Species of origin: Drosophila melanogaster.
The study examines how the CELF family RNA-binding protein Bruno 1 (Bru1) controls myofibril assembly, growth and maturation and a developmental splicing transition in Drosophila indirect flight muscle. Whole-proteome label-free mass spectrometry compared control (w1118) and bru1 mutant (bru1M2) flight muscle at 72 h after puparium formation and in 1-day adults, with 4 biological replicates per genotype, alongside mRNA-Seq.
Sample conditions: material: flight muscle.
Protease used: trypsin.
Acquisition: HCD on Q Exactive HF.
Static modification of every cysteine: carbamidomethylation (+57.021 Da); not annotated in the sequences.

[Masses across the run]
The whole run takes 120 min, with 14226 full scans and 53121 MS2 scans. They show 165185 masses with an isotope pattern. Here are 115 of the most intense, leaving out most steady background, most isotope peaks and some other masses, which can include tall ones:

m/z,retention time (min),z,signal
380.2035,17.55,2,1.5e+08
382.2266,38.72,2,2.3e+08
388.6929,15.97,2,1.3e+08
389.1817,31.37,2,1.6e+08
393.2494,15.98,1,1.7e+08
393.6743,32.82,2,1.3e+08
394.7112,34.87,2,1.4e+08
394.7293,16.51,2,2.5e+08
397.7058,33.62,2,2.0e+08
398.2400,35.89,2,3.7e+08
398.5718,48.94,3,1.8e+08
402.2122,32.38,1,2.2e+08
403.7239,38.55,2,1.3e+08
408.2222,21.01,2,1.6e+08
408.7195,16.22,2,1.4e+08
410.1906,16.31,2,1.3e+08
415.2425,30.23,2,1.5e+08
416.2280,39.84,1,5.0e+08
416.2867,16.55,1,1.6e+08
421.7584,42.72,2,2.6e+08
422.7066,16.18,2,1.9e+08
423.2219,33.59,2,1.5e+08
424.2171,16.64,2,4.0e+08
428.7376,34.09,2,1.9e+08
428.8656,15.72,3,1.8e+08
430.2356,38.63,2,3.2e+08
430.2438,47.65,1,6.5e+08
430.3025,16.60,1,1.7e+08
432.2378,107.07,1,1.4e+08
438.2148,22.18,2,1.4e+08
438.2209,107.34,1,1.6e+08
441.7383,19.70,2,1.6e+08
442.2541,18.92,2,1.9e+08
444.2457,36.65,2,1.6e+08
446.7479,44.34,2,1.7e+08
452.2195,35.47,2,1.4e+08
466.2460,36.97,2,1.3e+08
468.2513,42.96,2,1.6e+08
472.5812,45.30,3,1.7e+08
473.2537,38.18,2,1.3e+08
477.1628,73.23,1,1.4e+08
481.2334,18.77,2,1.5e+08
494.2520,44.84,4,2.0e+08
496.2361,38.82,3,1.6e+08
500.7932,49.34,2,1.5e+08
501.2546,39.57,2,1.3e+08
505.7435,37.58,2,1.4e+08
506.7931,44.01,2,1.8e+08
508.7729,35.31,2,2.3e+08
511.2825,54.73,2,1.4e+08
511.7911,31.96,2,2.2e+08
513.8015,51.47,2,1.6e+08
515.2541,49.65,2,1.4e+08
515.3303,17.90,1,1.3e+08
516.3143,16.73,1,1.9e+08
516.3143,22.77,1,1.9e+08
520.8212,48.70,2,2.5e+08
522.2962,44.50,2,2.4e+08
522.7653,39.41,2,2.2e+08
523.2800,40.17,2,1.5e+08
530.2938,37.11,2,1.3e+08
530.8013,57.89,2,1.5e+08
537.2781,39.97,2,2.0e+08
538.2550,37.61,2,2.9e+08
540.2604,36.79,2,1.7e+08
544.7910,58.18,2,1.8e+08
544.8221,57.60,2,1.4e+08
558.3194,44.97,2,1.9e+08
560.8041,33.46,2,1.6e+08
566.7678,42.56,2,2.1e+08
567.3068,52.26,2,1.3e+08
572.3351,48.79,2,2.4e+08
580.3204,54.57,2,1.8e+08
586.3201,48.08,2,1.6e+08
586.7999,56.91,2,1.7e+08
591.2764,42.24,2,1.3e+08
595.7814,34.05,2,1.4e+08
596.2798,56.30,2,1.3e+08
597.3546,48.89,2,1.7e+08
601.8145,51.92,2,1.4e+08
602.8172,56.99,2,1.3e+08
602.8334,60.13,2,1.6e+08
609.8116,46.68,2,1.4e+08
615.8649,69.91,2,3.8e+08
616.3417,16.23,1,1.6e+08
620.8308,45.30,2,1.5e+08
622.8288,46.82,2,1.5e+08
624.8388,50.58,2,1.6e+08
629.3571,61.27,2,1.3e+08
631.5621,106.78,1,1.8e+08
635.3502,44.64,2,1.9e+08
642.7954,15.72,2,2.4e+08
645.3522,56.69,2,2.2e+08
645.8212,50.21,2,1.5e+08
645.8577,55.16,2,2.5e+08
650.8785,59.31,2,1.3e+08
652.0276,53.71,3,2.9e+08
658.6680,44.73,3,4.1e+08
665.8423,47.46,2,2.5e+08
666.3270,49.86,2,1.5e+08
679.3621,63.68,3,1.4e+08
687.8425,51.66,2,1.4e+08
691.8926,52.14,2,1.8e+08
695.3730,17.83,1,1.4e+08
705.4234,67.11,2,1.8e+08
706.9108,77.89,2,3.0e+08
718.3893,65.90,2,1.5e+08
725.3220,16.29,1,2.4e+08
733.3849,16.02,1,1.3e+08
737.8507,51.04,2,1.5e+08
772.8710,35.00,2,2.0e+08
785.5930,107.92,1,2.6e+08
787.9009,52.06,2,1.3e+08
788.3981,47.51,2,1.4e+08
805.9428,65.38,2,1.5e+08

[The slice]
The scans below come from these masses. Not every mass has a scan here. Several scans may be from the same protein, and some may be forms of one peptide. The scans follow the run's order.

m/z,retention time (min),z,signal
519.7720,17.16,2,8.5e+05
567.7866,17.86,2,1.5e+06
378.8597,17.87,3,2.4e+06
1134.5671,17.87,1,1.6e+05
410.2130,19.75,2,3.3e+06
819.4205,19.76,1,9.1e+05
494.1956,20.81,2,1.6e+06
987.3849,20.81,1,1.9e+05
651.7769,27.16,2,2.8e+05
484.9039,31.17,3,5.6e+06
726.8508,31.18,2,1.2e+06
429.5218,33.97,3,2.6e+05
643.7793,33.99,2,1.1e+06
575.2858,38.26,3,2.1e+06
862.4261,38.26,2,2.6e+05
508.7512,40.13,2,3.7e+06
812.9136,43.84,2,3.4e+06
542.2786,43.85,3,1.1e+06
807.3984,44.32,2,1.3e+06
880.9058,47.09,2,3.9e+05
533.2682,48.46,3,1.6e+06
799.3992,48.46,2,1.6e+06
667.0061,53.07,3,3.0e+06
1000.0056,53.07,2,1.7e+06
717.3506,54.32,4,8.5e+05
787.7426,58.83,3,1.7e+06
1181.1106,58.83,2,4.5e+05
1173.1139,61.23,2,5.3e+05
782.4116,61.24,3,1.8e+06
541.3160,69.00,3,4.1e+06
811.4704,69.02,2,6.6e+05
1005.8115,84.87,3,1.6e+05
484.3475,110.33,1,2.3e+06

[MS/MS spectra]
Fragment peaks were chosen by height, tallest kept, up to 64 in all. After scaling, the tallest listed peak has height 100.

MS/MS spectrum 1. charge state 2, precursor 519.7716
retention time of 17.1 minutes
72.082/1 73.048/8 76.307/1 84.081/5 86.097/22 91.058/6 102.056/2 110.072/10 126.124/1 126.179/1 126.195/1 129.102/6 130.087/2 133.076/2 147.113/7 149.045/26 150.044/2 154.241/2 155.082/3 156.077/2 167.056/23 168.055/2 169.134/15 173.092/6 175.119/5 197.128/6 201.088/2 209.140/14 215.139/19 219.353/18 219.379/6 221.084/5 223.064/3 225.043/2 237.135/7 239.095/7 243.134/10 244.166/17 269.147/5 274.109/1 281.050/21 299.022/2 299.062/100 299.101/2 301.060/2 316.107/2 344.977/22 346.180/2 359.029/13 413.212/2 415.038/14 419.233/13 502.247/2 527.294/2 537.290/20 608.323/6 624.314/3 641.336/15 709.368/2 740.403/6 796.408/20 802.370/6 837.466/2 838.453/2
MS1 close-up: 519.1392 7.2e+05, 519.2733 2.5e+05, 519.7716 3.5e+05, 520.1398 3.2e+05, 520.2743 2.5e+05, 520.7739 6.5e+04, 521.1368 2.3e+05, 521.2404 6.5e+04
Candidates:
1) LESTAPHQR, almost certain
Peak assignments:
| m/z | ion |
|---|---|
| 86.097 | imm L/I |
| 537.290 | y4 |
| 796.408 | y7 |
| 215.139 | a2 |
| 243.134 | b2 |
| 110.072 | imm H |
| 608.323 | y5 |
| 269.147 | y4²⁺ |
| 175.119 | y1 |
| 709.368 | y6 |
| 102.056 | imm E |
| 346.180 | y6-H2O²⁺ |
| 502.247 | b5 |

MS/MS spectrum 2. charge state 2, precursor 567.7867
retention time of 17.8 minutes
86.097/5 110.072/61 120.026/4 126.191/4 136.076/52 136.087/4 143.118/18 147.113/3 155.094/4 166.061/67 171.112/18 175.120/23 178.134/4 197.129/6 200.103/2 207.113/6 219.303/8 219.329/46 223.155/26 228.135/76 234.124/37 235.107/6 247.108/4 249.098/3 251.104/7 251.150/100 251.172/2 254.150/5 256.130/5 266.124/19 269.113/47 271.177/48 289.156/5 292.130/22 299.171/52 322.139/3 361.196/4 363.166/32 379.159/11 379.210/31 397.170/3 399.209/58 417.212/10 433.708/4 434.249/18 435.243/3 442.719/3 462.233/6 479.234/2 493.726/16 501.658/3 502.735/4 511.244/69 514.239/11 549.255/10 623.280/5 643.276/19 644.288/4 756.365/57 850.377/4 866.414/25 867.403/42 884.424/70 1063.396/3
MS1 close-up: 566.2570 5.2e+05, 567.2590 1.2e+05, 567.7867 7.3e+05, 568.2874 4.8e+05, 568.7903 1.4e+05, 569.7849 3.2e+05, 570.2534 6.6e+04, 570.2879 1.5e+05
Candidates:
1) IHQLEDHSR, almost certain
Peak assignments:
| m/z | ion |
|---|---|
| 251.150 | b2 |
| 884.424 | y7 |
| 511.244 | y8²⁺ |
| 110.072 | imm H |
| 399.209 | y3 |
| 756.365 | y6 |
| 867.403 | y7-NH3 |
| 379.210 | b3 |
| 223.155 | a2 |
| 866.414 | y7-H2O |
| 175.120 | y1 |
| 266.124 | internal HQ |
| 643.276 | y5 |
| 514.239 | y4 |
| 86.097 | imm L/I |
| 361.196 | b3-H2O |
| 433.708 | y7-H2O²⁺ |
| 502.735 | y8-NH3²⁺ |
| 442.719 | y7²⁺ |

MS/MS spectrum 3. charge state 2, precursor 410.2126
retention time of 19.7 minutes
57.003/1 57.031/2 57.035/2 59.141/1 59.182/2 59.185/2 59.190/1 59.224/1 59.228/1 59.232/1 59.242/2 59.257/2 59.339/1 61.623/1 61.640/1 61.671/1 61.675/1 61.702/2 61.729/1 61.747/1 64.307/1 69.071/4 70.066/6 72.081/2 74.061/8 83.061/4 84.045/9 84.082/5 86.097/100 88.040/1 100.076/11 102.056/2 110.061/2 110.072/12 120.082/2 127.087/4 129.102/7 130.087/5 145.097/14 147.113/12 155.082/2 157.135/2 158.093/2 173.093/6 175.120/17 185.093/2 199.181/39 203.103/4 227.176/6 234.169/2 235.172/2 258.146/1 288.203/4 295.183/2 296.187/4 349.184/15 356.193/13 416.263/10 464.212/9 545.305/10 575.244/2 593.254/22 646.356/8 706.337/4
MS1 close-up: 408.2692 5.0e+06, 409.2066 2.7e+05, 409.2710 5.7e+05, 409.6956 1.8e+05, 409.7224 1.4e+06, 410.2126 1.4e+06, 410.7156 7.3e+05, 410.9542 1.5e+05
Candidates:
1) IIEDSSR, almost certain
Peak assignments:
| m/z | ion |
|---|---|
| 86.097 | imm L/I |
| 199.181 | a2 |
| 593.254 | y5 |
| 175.120 | y1 |
| 349.184 | y3 |
| 84.045 | imm E-H2O |
| 464.212 | y4 |
| 227.176 | b2 |
| 706.337 | y6 |
| 158.093 | y1-NH3 |
| 575.244 | y5-H2O |
| 102.056 | imm E |
| 88.040 | imm D |

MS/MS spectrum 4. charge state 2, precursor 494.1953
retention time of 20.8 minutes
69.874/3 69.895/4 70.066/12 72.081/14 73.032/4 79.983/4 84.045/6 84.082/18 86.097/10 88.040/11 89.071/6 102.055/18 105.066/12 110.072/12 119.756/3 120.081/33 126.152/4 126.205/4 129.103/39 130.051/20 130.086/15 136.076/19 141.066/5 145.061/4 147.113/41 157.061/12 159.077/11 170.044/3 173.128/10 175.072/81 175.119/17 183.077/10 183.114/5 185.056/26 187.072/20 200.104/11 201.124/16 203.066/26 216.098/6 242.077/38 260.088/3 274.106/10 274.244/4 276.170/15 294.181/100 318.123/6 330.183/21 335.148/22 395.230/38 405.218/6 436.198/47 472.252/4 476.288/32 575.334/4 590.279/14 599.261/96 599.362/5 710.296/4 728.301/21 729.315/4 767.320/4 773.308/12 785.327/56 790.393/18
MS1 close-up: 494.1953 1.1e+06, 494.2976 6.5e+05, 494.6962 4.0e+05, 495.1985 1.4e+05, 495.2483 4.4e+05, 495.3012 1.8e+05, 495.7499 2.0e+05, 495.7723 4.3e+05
Candidates:
1) DSGEYTCR, almost certain
Peak assignments:
| m/z | ion |
|---|---|
| 599.261 | y4 |
| 175.072 | a2 |
| 785.327 | y6 |
| 436.198 | y3 |
| 242.077 | b3-H2O |
| 203.066 | b2 |
| 185.056 | b2-H2O |
| 335.148 | y2 |
| 728.301 | y5 |
| 187.072 | internal GE |
| 136.076 | imm Y |
| 102.055 | imm E |
| 175.119 | y1 |
| 88.040 | a1 |
| 159.077 | internal GE-CO |
| 318.123 | y2-NH3 |
| 84.045 | imm E-H2O |
| 767.320 | y6-H2O |
| 710.296 | y5-H2O |
| 145.061 | internal SG |
| 260.088 | b3 |

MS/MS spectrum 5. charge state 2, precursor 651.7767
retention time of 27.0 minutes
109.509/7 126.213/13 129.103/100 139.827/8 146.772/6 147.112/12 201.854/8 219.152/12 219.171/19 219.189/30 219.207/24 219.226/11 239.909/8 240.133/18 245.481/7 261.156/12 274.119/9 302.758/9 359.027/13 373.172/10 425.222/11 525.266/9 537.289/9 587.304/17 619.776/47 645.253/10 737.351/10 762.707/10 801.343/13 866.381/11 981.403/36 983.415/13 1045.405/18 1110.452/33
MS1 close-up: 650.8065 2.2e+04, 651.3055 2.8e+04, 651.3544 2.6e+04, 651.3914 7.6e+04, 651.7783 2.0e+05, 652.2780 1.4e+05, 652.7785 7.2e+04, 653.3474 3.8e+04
Candidates:
1) KEDEGVYM[Oxidation]CR, highly likely
Peak assignments:
| m/z | ion |
|---|---|
| 619.776 | prec-CH4SO²⁺ |
| 981.403 | y8-CH4SO |
| 1110.452 | y9-CH4SO |
| 240.133 | b2-H2O |
| 1045.405 | y8 |
| 801.343 | y6 |
| 866.381 | y7-CH4SO |
| 645.253 | y4 |
| 373.172 | b3 |

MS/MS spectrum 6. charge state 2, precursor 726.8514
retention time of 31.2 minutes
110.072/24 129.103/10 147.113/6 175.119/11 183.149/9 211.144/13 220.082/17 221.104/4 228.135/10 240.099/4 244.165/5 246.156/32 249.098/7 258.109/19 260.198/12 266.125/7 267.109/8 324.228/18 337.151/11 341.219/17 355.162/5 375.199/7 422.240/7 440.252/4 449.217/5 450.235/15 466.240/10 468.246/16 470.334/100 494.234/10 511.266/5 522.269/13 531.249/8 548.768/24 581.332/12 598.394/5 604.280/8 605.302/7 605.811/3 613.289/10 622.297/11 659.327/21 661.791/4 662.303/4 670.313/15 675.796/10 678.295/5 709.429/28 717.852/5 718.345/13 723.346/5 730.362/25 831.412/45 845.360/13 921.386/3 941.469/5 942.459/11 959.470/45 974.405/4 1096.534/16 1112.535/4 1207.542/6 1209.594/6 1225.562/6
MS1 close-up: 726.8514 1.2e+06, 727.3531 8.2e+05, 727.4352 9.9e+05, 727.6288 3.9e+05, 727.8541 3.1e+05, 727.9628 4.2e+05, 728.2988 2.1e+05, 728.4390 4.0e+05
Candidates:
1) INEHQTAHFEAR, almost certain
Peak assignments:
| m/z | ion |
|---|---|
| 959.470 | y8 |
| 831.412 | y7 |
| 246.156 | y2 |
| 730.362 | y6 |
| 548.768 | y9²⁺ |
| 110.072 | imm H |
| 659.327 | y5 |
| 1096.534 | y9 |
| 670.313 | y11²⁺ |
| 718.345 | prec-NH3²⁺ |
| 522.269 | y4 |
| 175.119 | y1 |
| 622.297 | b5 |
| 466.240 | a4 |
| 494.234 | b4 |
| 228.135 | b2 |
| 613.289 | y10²⁺ |
| 267.109 | internal EH |
| 604.280 | b10²⁺ |
| 531.249 | b9-NH3²⁺ |
| 266.125 | internal HQ |
| 249.098 | internal EH-H2O |
| 375.199 | y3 |
| 1225.562 | y10 |
| 1207.542 | b10 |
| 941.469 | y8-H2O |
| 717.852 | prec-H2O²⁺ |
| 723.346 | b6 |

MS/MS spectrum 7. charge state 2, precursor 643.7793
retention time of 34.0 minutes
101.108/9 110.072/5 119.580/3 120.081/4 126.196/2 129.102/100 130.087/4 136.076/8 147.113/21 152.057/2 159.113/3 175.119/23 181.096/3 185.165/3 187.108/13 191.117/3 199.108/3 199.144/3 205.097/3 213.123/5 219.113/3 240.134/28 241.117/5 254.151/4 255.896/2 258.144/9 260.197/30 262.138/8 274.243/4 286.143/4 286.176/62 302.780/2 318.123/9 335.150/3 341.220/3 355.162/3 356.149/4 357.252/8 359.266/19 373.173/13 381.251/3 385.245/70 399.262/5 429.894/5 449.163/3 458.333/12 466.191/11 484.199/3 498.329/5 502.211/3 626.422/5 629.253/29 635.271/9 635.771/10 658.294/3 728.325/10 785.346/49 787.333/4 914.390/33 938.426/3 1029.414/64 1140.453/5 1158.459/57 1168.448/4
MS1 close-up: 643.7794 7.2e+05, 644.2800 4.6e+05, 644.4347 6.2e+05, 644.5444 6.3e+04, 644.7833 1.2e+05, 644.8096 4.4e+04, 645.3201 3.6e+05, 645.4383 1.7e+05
Against scan 5, this peptide measures about 15.99 Da lighter. The peaks in common include that scan's b3. Shifted by that mass: that scan's y4 to 629.253, y6 to 785.346, y8 to 1029.414.
Candidates:
1) KEDEGVYMCR, almost certain
Peak assignments:
| m/z | ion |
|---|---|
| 1029.414 | y8 |
| 1158.459 | y9 |
| 785.346 | y6 |
| 914.390 | y7 |
| 629.253 | y4 |
| 240.134 | b2-H2O |
| 175.119 | y1 |
| 373.173 | b3 |
| 466.191 | y3 |
| 635.771 | prec-NH3²⁺ 13C |
| 728.325 | y5 |
| 258.144 | b2 |
| 635.271 | prec-NH3²⁺ |
| 318.123 | y2-NH3 |
| 101.108 | a1 |
| 136.076 | imm Y |
| 1140.453 | y9-H2O |
| 241.117 | b2-NH3 |
| 356.149 | b3-NH3 |
| 335.150 | y2 |
| 484.199 | b4-H2O |
| 355.162 | b3-H2O |
| 502.211 | b4 |
| 449.163 | y3-NH3 |

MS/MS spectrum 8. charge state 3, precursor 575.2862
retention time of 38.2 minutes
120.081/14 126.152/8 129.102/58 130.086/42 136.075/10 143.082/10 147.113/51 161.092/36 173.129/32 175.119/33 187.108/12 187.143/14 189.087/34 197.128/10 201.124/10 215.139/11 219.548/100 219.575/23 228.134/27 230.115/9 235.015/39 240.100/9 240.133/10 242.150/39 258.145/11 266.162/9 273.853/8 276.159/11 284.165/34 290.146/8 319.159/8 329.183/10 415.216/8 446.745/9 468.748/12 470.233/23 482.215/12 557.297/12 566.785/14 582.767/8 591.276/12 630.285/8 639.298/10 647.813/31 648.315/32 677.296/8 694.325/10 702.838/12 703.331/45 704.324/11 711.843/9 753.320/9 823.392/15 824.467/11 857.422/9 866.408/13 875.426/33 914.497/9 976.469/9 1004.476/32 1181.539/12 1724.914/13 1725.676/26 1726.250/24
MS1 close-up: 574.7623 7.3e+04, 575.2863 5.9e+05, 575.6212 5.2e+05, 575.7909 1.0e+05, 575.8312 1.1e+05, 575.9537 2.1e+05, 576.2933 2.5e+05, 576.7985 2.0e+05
Candidates:
1) TSIQLETQHEAAMHK, almost certain
Peak assignments:
| m/z | ion |
|---|---|
| 129.102 | y1-H2O |
| 147.113 | y1 |
| 703.331 | y12-NH3²⁺ |
| 130.086 | y1-NH3 |
| 161.092 | a2 |
| 284.165 | b3-H2O |
| 189.087 | b2 |
| 648.315 | y11²⁺ 13C |
| 647.813 | y11²⁺ |
| 823.392 | y7 |
| 591.276 | y10²⁺ |
| 557.297 | y5 |
| 1181.539 | y10 |
| 702.838 | y12-H2O²⁺ |
| 639.298 | y11-NH3²⁺ |
| 329.183 | internal SIQ |
| 266.162 | y2-H2O |
| 711.843 | y12²⁺ |
| 582.767 | y10-NH3²⁺ |
| 415.216 | y3 |

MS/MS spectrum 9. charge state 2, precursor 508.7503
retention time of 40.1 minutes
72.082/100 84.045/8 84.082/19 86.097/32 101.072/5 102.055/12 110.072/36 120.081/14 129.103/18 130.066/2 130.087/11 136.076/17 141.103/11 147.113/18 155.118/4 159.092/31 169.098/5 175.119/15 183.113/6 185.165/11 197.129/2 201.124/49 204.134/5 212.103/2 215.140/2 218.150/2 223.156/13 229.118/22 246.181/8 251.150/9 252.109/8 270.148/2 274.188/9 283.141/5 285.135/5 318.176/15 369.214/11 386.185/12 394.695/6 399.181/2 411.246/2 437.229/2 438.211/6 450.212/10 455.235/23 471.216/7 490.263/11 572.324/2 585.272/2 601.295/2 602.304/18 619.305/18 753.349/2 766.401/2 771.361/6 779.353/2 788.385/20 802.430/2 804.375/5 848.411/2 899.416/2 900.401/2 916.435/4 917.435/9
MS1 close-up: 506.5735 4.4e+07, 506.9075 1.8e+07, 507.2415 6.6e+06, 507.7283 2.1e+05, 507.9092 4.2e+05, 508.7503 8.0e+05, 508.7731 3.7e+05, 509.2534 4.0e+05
Candidates:
1) VEWFHNGK, almost certain
Peak assignments:
| m/z | ion |
|---|---|
| 72.082 | imm V |
| 201.124 | a2 |
| 110.072 | imm H |
| 159.092 | imm W |
| 455.235 | y4 |
| 229.118 | b2 |
| 788.385 | y6 |
| 84.082 | imm K-NH3 |
| 602.304 | y5 |
| 129.103 | y1-H2O |
| 147.113 | y1 |
| 318.176 | y3 |
| 120.081 | imm F |
| 102.055 | imm E |
| 386.185 | y6-NH3²⁺ |
| 130.087 | y1-NH3 |
| 450.212 | y7-H2O²⁺ |
| 917.435 | y7 |
| 84.045 | imm E-H2O |
| 252.109 | internal HN |
| 471.216 | internal WFH |
| 438.211 | y4-NH3 |
| 771.361 | y6-NH3 |
| 394.695 | y6²⁺ |
| 285.135 | internal FH |
| 204.134 | y2 |
| 585.272 | y5-NH3 |
| 899.416 | y7-H2O |
| 900.401 | y7-NH3 |

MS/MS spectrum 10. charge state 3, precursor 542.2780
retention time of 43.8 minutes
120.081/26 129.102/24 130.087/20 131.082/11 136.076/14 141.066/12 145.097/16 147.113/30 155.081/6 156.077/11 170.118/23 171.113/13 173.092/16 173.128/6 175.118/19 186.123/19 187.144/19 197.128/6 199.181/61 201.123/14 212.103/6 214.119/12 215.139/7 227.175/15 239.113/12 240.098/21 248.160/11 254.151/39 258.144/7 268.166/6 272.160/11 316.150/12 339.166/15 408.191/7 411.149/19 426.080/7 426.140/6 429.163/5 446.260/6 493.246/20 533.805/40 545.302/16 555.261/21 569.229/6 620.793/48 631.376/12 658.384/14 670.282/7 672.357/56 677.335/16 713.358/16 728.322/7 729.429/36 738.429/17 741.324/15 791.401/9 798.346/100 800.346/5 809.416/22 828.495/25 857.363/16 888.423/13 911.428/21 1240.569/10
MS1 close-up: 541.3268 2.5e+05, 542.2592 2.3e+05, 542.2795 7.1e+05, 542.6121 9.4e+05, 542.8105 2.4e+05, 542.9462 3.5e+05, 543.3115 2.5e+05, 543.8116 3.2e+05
Candidates:
1) GTIISDTQHPEGLEK, highly likely
Peak assignments:
| m/z | ion |
|---|---|
| 672.357 | y6 |
| 620.793 | y11²⁺ |
| 254.151 | b3-H2O |
| 147.113 | y1 |
| 129.102 | y1-H2O |
| 809.416 | y7 |
| 130.087 | y1-NH3 |
| 677.335 | y12²⁺ |
| 316.150 | internal ISD |
| 141.066 | b2-H2O |
| 272.160 | b3 |
| 131.082 | a2 |
| 1240.569 | y11 |
| 791.401 | y7-H2O |
| 258.144 | y2-H2O |
| 446.260 | y4 |

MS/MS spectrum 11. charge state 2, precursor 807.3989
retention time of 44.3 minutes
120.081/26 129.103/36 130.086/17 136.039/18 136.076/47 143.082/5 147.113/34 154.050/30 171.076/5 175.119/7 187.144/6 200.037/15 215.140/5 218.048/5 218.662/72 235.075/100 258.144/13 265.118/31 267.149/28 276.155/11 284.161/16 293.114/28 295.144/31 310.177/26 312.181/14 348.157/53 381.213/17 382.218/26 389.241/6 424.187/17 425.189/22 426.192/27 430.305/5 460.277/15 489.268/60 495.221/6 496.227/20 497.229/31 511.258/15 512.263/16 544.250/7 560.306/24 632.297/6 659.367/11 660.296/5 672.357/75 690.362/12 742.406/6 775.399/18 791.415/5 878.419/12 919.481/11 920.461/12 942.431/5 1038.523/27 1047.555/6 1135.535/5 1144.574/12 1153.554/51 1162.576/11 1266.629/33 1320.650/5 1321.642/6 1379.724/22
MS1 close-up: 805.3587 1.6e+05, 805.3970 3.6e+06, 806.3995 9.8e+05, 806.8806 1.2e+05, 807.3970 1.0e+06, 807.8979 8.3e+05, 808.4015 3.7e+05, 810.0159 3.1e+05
Candidates:
1) SM[Oxidation]ILDTQHPDALEK, almost certain
Peak assignments:
| m/z | ion |
|---|---|
| 235.075 | b2 |
| 672.357 | y6 |
| 348.157 | b3 |
| 1153.554 | y10 |
| 129.103 | y1-H2O |
| 147.113 | y1 |
| 1266.629 | y11 |
| 1038.523 | y9 |
| 1379.724 | y12 |
| 775.399 | prec-CH4SO²⁺ |
| 130.086 | y1-NH3 |
| 284.161 | b3-CH4SO |
| 460.277 | y4 |
| 258.144 | y2-H2O |
| 690.362 | y12²⁺ |
| 276.155 | y2 |
| 389.241 | y3 |
| 171.076 | b2-CH4SO |
| 942.431 | b8 |
| 1135.535 | y10-H2O |

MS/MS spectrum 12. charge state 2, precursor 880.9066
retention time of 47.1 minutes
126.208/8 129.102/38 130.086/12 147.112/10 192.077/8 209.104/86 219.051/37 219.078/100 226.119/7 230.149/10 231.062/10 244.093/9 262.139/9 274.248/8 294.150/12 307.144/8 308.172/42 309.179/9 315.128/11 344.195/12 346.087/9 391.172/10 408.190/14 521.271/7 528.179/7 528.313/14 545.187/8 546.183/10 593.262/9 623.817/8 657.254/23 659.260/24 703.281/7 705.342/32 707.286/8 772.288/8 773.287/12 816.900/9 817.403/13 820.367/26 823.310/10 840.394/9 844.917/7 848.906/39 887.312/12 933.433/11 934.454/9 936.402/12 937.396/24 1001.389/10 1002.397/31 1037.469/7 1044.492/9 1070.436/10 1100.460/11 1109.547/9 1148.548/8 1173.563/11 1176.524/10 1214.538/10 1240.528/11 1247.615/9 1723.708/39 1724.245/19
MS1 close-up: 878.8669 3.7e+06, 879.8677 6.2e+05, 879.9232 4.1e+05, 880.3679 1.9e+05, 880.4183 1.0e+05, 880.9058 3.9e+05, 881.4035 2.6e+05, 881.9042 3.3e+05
Candidates:
1) TTTM[Oxidation]HDFGYVALNM[Oxidation]K, highly likely
Peak assignments:
| m/z | ion |
|---|---|
| 848.906 | prec-CH4SO²⁺ |
| 129.102 | y1-H2O |
| 528.313 | y5-CH4SO |
| 408.190 | y3 |
| 294.150 | y2 |
| 130.086 | y1-NH3 |
| 344.195 | y3-CH4SO |
| 1173.563 | y10 |
| 1240.528 | b11 |
| 147.112 | y1 |
| 391.172 | y3-NH3 |
| 1176.524 | b11-CH4SO |
| 1070.436 | b9 |
| 230.149 | y2-CH4SO |
| 703.281 | b6 |
| 521.271 | y4 |

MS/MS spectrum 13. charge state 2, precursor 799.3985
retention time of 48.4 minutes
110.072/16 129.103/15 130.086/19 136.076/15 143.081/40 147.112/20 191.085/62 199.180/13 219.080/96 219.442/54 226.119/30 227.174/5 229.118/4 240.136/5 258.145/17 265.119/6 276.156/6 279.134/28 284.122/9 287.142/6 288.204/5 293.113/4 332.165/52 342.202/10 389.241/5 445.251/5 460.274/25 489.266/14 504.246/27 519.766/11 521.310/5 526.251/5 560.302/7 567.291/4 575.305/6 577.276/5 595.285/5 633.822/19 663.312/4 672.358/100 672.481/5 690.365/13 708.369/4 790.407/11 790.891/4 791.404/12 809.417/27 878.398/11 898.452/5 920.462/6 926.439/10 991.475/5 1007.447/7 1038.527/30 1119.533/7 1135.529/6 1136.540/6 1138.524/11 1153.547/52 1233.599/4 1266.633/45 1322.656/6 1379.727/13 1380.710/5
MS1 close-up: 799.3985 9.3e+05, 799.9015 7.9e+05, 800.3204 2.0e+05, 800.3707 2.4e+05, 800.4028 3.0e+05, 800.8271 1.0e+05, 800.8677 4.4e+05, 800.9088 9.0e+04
Relative to scan 11, this peptide measures about 16.00 Da lighter. Recurring here: that scan's y3, y4, y6, y9, y10, y11, y12 and y12²⁺. Shifted by that mass: scan 11's b2 to 219.080, b3 to 332.165, b8 to 926.439.
Candidates:
1) SMILDTQHPDALEK, almost certain
Peak assignments:
| m/z | ion |
|---|---|
| 672.358 | y6 |
| 219.080 | b2 |
| 191.085 | a2 |
| 1153.547 | y10 |
| 332.165 | b3 |
| 1266.633 | y11 |
| 1038.527 | y9 |
| 809.417 | y7 |
| 460.274 | y4 |
| 147.112 | y1 |
| 633.822 | y11²⁺ |
| 130.086 | y1-NH3 |
| 258.145 | y2-H2O |
| 110.072 | imm H |
| 129.103 | y1-H2O |
| 690.365 | y12²⁺ |
| 1379.727 | y12 |
| 199.180 | internal IL-CO |
| 791.404 | y7-H2O |
| 1138.524 | b10 |
| 519.766 | y9²⁺ |
| 926.439 | b8 |
| 342.202 | internal ILD |
| 1136.540 | y10-H2O 13C |
| 575.305 | y5 |
| 276.156 | y2 |
| 1322.656 | b12 |
| 1135.529 | y10-H2O |
| 389.241 | y3 |
| 577.276 | y10²⁺ |
| 526.251 | internal PDALE |
| 898.452 | a8 |
| 227.174 | internal IL |
| 445.251 | b4 |
| 790.891 | prec-NH3²⁺ |
| 229.118 | internal LD |

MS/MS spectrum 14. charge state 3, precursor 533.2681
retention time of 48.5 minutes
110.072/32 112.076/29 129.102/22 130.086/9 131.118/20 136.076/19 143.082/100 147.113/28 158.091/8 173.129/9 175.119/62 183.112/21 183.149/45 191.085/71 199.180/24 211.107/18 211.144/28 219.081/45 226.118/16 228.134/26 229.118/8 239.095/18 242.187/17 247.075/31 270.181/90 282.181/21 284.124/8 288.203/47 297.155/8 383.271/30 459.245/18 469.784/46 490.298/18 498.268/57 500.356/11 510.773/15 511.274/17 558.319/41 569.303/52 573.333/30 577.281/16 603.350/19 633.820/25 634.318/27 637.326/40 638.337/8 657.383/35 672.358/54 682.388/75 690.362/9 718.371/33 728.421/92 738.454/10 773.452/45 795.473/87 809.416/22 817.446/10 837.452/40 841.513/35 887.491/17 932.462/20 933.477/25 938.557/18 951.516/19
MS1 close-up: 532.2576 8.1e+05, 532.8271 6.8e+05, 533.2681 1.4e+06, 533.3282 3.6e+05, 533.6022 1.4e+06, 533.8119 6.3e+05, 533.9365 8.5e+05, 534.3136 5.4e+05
The same neutral mass as scan 13, at another charge and at about the same time. The peaks in common include scan 13's b2, y1, y6, y7, y10²⁺, y11²⁺ and y12²⁺.
Candidates:
1) SMILDTQHPDALEK, highly likely
Peak assignments:
| m/z | ion |
|---|---|
| 191.085 | a2 |
| 672.358 | y6 |
| 219.081 | b2 |
| 110.072 | imm H |
| 147.113 | y1 |
| 634.318 | y11²⁺ 13C |
| 633.820 | y11²⁺ |
| 129.102 | y1-H2O |
| 809.416 | y7 |
| 577.281 | y10²⁺ |
| 130.086 | y1-NH3 |
| 690.362 | y12²⁺ |

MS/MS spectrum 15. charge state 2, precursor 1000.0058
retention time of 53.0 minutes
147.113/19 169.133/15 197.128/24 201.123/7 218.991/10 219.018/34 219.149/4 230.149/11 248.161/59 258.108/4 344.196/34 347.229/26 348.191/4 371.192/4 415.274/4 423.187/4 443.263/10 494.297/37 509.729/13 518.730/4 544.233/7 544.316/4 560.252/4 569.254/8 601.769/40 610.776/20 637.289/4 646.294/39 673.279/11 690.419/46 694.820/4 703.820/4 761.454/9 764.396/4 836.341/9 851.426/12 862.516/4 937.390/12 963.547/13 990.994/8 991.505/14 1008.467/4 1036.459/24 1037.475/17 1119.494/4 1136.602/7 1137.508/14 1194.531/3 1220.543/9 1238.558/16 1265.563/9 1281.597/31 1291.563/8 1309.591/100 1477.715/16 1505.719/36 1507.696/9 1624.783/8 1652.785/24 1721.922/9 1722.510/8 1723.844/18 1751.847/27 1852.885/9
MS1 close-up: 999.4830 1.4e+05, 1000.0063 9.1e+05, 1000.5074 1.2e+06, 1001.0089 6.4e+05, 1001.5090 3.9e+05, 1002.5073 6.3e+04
Candidates:
1) REEEEYTVTTAPVFVTK, almost certain
Peak assignments:
| m/z | ion |
|---|---|
| 1309.591 | b11 |
| 248.161 | y2 |
| 690.419 | y6 |
| 646.294 | b11-H2O²⁺ |
| 494.297 | y4 |
| 1505.719 | b13 |
| 344.196 | internal PVF |
| 1281.597 | a11 |
| 1751.847 | b15 |
| 347.229 | y3 |
| 1652.785 | b14 |
| 197.128 | internal PV |
| 1036.459 | b8 |
| 610.776 | b10-H2O²⁺ |
| 147.113 | y1 |
| 1723.844 | a15 |
| 1238.558 | b10 |
| 1477.715 | a13 |
| 169.133 | internal PV-CO |
| 1137.508 | b9 |
| 963.547 | y9 |
| 509.729 | b8-H2O²⁺ |
| 937.390 | b7 |
| 673.279 | b5 |
| 230.149 | y2-H2O |
| 443.263 | internal PVFV |
| 1852.885 | b16 |
| 1220.543 | b10-H2O |
| 836.341 | b6 |
| 761.454 | y7 |
| 569.254 | b9²⁺ |
| 1624.783 | a14 |
| 990.994 | prec-H2O²⁺ |
| 201.123 | internal TV |
| 544.233 | b4 |
| 518.730 | b8²⁺ |
| 544.316 | internal PVFVT |
| 1119.494 | b9-H2O |
| 1008.467 | a8 |
| 560.252 | b9-H2O²⁺ |
| 703.820 | b12²⁺ |
| 694.820 | b12-H2O²⁺ |
| 348.191 | internal FVT |
| 371.192 | internal TTAP |

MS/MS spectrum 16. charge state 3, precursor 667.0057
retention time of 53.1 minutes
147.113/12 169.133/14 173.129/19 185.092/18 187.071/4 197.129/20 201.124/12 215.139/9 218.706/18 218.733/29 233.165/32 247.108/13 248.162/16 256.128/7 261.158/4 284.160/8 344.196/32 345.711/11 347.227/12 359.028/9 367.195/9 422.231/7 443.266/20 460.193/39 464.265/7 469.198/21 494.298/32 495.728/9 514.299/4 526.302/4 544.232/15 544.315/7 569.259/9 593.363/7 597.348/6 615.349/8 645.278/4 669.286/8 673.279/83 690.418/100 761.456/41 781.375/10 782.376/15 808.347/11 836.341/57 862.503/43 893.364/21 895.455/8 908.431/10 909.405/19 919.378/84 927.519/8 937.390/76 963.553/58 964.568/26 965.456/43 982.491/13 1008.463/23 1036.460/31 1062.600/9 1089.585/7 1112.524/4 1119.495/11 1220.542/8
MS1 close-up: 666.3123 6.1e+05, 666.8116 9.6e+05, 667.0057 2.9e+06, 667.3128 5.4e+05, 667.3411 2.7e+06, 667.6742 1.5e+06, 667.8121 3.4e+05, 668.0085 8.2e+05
Same neutral mass as scan 15, at another charge and at about the same time. Recurring here: scan 15's b9²⁺, y1, y2, y3, y4, y6, y7 and y9.
Candidates:
1) REEEEYTVTTAPVFVTK, almost certain
Peak assignments:
| m/z | ion |
|---|---|
| 690.418 | y6 |
| 919.378 | b7-H2O |
| 673.279 | b5 |
| 937.390 | b7 |
| 963.553 | y9 |
| 836.341 | b6 |
| 862.503 | y8 |
| 761.456 | y7 |
| 460.193 | b7-H2O²⁺ |
| 344.196 | internal PVF |
| 494.298 | y4 |
| 1036.460 | b8 |
| 1008.463 | a8 |
| 469.198 | b7²⁺ |
| 197.129 | internal PV |
| 443.266 | internal PVFV |
| 173.129 | internal TV-CO |
| 248.162 | y2 |
| 544.232 | b4 |
| 169.133 | internal PV-CO |
| 147.113 | y1 |
| 201.124 | internal TV |
| 347.227 | y3 |
| 345.711 | y6²⁺ |
| 808.347 | a6 |
| 1119.495 | b9-H2O |
| 569.259 | b9²⁺ |
| 1220.542 | b10-H2O |
| 544.315 | internal PVFVT |
| 593.363 | y5 |

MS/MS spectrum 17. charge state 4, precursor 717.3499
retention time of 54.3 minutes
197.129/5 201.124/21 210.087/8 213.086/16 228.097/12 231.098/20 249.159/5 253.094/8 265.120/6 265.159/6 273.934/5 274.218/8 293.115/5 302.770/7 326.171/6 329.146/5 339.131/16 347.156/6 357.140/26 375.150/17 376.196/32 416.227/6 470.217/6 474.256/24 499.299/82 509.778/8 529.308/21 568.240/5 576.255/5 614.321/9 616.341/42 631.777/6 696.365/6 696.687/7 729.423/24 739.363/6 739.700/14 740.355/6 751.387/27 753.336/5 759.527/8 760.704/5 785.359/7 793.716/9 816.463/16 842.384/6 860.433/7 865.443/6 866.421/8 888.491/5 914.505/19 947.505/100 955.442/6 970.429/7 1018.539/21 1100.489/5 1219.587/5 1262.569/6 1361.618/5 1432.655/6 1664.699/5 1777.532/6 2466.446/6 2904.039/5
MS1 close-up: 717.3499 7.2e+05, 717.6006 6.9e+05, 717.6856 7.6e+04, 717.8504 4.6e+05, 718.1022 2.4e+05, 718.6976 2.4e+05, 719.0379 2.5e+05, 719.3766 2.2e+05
Candidates:
1) GSTEIYEGQTAHFEAQVAPVHDPNLR, highly likely
Peak assignments:
| m/z | ion |
|---|---|
| 947.505 | y8 |
| 499.299 | y4 |
| 376.196 | y6²⁺ |
| 751.387 | y6 |
| 357.140 | b4-H2O |
| 474.256 | y8²⁺ |
| 1018.539 | y9 |
| 231.098 | internal TE |
| 375.150 | b4 |
| 213.086 | internal DP |
| 739.700 | y20³⁺ 13C |
| 228.097 | b3-H2O |
| 614.321 | y5 |
| 793.716 | y21³⁺ |
| 509.778 | y9²⁺ |
| 253.094 | internal HD |
| 739.363 | y20³⁺ |
| 696.365 | y19³⁺ |
| 470.217 | b5-H2O |
| 865.443 | y15²⁺ |
| 347.156 | a4 |
| 265.120 | internal YE-CO |
| 329.146 | internal EAQ |
| 293.115 | internal YE |
| 197.129 | internal PV |

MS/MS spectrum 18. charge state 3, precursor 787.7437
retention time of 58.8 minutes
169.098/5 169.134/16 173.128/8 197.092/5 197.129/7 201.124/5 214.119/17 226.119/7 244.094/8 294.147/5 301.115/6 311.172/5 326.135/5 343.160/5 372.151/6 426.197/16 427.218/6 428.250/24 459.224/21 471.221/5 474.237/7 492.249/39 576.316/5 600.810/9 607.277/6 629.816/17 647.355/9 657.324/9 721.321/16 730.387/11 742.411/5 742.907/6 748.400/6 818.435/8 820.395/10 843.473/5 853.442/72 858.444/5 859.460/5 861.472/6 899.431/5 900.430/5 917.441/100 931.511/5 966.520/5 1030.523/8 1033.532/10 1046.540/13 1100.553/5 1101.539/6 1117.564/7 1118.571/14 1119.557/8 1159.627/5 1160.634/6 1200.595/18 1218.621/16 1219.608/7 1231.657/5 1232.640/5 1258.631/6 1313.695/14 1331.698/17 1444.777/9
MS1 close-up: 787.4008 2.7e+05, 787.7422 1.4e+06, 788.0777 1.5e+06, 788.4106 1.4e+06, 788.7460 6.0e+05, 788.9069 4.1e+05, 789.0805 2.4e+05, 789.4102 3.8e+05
Candidates:
1) VNEGAPVHLEATLIPVNDPTM[Oxidation]K, almost certain
Peak assignments:
| m/z | ion |
|---|---|
| 917.441 | y8 |
| 853.442 | y8-CH4SO |
| 492.249 | y4 |
| 428.250 | y4-CH4SO |
| 459.224 | y8²⁺ |
| 1200.595 | b12-H2O |
| 214.119 | b2 |
| 1331.698 | b13 |
| 721.321 | y6 |
| 169.134 | internal PV-CO |
| 426.197 | internal PVND |
| 1218.621 | b12 |
| 1313.695 | b13-H2O |
| 1046.540 | b10 |
| 820.395 | y7 |
| 1444.777 | b14 |
| 647.355 | internal PVHLEA |
| 657.324 | y6-CH4SO |
| 600.810 | b12-H2O²⁺ |
| 1030.523 | y9 |
| 244.094 | internal NE |
| 474.237 | y4-H2O |
| 197.129 | internal PV |
| 1117.564 | b11 |
| 226.119 | internal GAP |
| 607.277 | y5 |
| 301.115 | internal NEG |
| 372.151 | internal NEGA |
| 343.160 | b3 |
| 197.092 | b2-NH3 |
| 900.430 | y8-H2O 13C |
| 294.147 | y2 |
| 899.431 | y8-H2O |
| 576.316 | internal PVHLE |
| 169.098 | internal AP |
| 471.221 | b5 |
| 326.135 | b3-NH3 |
| 1100.553 | b11-NH3 |
| 311.172 | internal PVN |

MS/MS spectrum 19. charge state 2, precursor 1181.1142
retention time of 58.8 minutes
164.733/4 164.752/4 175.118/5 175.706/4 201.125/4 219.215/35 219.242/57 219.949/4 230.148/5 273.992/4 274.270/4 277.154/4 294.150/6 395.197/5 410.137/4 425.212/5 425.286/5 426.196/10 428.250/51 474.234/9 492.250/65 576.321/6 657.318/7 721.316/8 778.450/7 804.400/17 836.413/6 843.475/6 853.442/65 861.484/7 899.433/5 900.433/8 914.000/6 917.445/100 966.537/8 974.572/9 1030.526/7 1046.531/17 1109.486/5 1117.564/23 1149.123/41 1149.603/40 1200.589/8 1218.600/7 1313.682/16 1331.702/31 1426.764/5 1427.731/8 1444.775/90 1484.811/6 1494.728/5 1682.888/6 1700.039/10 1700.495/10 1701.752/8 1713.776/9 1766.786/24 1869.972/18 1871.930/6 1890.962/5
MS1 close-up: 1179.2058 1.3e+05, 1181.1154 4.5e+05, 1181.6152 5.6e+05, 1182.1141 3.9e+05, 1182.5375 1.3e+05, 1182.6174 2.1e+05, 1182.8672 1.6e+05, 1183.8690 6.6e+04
The same neutral mass as scan 18, at another charge and at about the same time. Recurring here: scan 18's b12, b13, b14, y2, y4, y6, y8 and y9.
Candidates:
1) VNEGAPVHLEATLIPVNDPTM[Oxidation]K, almost certain
Peak assignments:
| m/z | ion |
|---|---|
| 917.445 | y8 |
| 1444.775 | b14 |
| 853.442 | y8-CH4SO |
| 492.250 | y4 |
| 428.250 | y4-CH4SO |
| 1331.702 | b13 |
| 1117.564 | b11 |
| 1869.972 | b18 |
| 1046.531 | b10 |
| 804.400 | b8 |
| 1313.682 | b13-H2O |
| 426.196 | internal PVND |
| 474.234 | y4-H2O |
| 721.316 | y6 |
| 1200.589 | b12-H2O |
| 1427.731 | b14-NH3 |
| 1030.526 | y9 |
| 657.318 | y6-CH4SO |
| 1218.600 | b12 |
| 294.150 | y2 |
| 1426.764 | b14-H2O |
| 395.197 | y3 |
| 230.148 | y2-CH4SO |
| 899.433 | y8-H2O |

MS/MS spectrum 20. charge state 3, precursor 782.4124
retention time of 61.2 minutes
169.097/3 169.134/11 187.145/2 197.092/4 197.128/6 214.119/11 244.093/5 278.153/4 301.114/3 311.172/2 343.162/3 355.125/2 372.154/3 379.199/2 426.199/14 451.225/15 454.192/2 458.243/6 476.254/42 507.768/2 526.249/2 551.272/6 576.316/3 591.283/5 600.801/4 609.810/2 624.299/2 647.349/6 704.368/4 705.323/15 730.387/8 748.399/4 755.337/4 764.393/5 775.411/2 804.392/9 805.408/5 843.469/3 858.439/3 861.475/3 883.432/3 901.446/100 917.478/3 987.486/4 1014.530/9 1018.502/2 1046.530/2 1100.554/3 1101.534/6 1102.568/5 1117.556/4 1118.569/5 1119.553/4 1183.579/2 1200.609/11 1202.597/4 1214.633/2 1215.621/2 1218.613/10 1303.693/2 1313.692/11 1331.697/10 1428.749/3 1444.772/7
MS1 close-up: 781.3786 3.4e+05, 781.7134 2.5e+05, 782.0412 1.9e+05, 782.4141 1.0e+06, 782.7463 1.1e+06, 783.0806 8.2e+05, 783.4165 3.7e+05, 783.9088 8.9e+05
Against scan 18, this peptide measures about 15.99 Da lighter. Recurring here: that scan's b2, b3, b10, b11, b12, b13 and b14. Shifted by that mass: that scan's y2 to 278.153, y4 to 476.254, y5 to 591.283, y6 to 705.323, y8 to 901.446.
Candidates:
1) VNEGAPVHLEATLIPVNDPTMK, almost certain
Peak assignments:
| m/z | ion |
|---|---|
| 901.446 | y8 |
| 476.254 | y4 |
| 705.323 | y6 |
| 451.225 | y8²⁺ |
| 426.199 | internal PVND |
| 1313.692 | b13-H2O |
| 214.119 | b2 |
| 1200.609 | b12-H2O |
| 169.134 | internal PV-CO |
| 1331.697 | b13 |
| 1218.613 | b12 |
| 1014.530 | y9 |
| 804.392 | b8 |
| 1444.772 | b14 |
| 647.349 | internal PVHLEA |
| 458.243 | y4-H2O |
| 197.128 | internal PV |
| 244.093 | internal NE |
| 591.283 | y5 |
| 197.092 | b2-NH3 |
| 278.153 | y2 |
| 600.801 | b12-H2O²⁺ |
| 1117.556 | b11 |
| 301.114 | internal NEG |
| 372.154 | internal NEGA |
| 169.097 | internal AP |
| 576.316 | internal PVHLE |
| 883.432 | y8-H2O |
| 1428.749 | y13 |
| 343.162 | b3 |
| 917.478 | b9 |
| 609.810 | b12²⁺ |
| 1046.530 | b10 |
| 454.192 | b5-NH3 |
| 379.199 | y3 |
| 624.299 | internal PVNDPT |
| 311.172 | internal PVN |
| 507.768 | y9²⁺ |
| 1303.693 | a13 |

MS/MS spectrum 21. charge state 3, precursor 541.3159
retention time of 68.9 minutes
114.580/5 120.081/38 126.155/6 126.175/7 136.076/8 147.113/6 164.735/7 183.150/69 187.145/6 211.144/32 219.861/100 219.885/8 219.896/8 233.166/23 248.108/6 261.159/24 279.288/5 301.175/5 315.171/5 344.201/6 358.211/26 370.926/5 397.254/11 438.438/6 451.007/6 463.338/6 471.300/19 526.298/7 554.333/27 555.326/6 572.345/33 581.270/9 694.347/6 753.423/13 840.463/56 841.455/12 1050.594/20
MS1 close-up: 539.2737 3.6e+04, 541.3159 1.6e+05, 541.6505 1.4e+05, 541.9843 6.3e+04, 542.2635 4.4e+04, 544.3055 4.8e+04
Candidates:
1) PIFLTPLSNLEHLK, almost certain
Peak assignments:
| m/z | ion |
|---|---|
| 183.150 | a2 |
| 840.463 | y7 |
| 120.081 | imm F |
| 572.345 | b5 |
| 211.144 | b2 |
| 554.333 | b5-H2O |
| 358.211 | b3 |
| 261.159 | internal IF |
| 233.166 | internal IF-CO |
| 1050.594 | y9 |
| 471.300 | b4 |
| 753.423 | y6 |
| 397.254 | y3 |
| 526.298 | y4 |
| 147.113 | y1 |

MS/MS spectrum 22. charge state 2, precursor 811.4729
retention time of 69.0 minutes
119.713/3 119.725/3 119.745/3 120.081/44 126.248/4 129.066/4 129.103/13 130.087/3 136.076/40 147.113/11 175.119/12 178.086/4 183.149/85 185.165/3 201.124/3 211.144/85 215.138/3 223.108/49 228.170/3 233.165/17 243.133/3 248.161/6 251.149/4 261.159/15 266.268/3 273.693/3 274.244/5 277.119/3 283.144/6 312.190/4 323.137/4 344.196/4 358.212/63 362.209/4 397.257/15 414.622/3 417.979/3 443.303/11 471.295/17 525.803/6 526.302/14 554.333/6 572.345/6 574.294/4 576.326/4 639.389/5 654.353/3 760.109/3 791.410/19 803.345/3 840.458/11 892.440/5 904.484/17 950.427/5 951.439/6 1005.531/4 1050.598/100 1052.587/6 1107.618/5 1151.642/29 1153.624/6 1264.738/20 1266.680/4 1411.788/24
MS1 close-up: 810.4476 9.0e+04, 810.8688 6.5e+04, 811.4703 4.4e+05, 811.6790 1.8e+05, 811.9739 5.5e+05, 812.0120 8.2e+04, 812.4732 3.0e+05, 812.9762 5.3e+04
Same neutral mass as scan 21, in a different charge state and at about the same time. Shared peaks include that scan's b3, b4, b5, y1, y3, y4, y7 and y9.
Candidates:
1) PIFLTPLSNLEHLK, almost certain
Peak assignments:
| m/z | ion |
|---|---|
| 1050.598 | y9 |
| 183.149 | a2 |
| 211.144 | b2 |
| 358.212 | b3 |
| 120.081 | imm F |
| 1151.642 | y10 |
| 1411.788 | y12 |
| 1264.738 | y11 |
| 471.295 | b4 |
| 233.165 | internal IF-CO |
| 397.257 | y3 |
| 261.159 | internal IF |
| 526.302 | y4 |
| 129.103 | y1-H2O |
| 840.458 | y7 |
| 443.303 | a4 |
| 147.113 | y1 |
| 572.345 | b5 |
| 554.333 | b5-H2O |
| 525.803 | y9²⁺ |
| 639.389 | y5 |
| 312.190 | internal LTP |
| 251.149 | internal HL |
| 576.326 | y10²⁺ |
| 362.209 | internal FLT |
| 344.196 | internal FLT-H2O |
| 130.087 | y1-NH3 |
| 243.133 | internal LE |
| 215.138 | internal LT |
| 201.124 | internal LS |

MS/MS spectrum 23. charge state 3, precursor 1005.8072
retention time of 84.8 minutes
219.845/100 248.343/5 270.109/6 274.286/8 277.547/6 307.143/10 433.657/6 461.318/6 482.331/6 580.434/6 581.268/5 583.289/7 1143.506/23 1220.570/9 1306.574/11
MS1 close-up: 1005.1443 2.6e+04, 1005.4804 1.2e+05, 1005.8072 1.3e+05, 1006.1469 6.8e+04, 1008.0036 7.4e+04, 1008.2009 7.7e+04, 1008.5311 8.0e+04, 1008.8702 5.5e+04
Candidates:
1) TTHDFGYVALDILYVYGEDTGTYICK with an M+1 precursor, about even
Peak assignments:
| m/z | ion |
|---|---|
| 1143.506 | y10 |
| 1306.574 | y11 |
| 307.143 | y2 |
| 1220.570 | b11 |
| 583.289 | y4 |

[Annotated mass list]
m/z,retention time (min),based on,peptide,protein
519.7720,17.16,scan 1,LESTAPHQR,sls
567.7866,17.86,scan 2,IHQLEDHSR,sls
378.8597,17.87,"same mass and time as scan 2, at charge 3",IHQLEDHSR,sls
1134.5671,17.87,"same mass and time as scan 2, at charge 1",IHQLEDHSR,sls
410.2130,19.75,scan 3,IIEDSSR,sls
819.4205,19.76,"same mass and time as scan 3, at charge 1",IIEDSSR,sls
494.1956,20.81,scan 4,DSGEYTCR,sls
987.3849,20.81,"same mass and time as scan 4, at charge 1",DSGEYTCR,sls
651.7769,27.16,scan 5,KEDEGVYM[Oxidation]CR,sls
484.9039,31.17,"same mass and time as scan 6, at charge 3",INEHQTAHFEAR,sls
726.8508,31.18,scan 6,INEHQTAHFEAR,sls
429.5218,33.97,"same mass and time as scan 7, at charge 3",KEDEGVYMCR,sls
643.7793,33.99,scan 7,KEDEGVYMCR,sls
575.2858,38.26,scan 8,TSIQLETQHEAAMHK,sls
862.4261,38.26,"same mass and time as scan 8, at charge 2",TSIQLETQHEAAMHK,sls
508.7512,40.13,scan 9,VEWFHNGK,sls
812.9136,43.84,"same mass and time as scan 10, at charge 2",GTIISDTQHPEGLEK,sls
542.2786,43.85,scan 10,GTIISDTQHPEGLEK,sls
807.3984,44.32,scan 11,SM[Oxidation]ILDTQHPDALEK,sls
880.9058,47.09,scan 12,TTTM[Oxidation]HDFGYVALNM[Oxidation]K,sls
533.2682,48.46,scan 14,SMILDTQHPDALEK,sls
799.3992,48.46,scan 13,SMILDTQHPDALEK,sls
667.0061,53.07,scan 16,REEEEYTVTTAPVFVTK,sls
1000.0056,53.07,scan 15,REEEEYTVTTAPVFVTK,sls
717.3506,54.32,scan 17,GSTEIYEGQTAHFEAQVAPVHDPNLR,sls
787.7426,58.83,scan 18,VNEGAPVHLEATLIPVNDPTM[Oxidation]K,sls
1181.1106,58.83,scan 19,VNEGAPVHLEATLIPVNDPTM[Oxidation]K,sls
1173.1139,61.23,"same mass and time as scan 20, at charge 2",VNEGAPVHLEATLIPVNDPTMK,sls
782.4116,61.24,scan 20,VNEGAPVHLEATLIPVNDPTMK,sls
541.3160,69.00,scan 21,PIFLTPLSNLEHLK,sls
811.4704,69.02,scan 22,PIFLTPLSNLEHLK,sls
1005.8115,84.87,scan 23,TTHDFGYVALDILYVYGEDTGTYICK with an M+1 precursor (uncertain),"sls, if the peptide is right"
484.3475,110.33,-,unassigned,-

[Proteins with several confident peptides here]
- Scans 1, 2, 3, 4, 5, 6, 7, 8, 9, 10, 11, 12, 13, 14, 15, 16, 17, 18, 19, 20, 21 and 22: 15 peptides of Titin (sls, Q9I7U4). These scans cover residues 1739-1753, 1786-1809, 1813-1829, 1858-1865, 1893-1900, 1969-1990, 2089-2102, 2186-2199, 2230-2255, 2318-2332, 2336-2344, 2368-2379, 2398-2404 and 2423-2432 of its 18141 residues. Scan 23 may belong here too.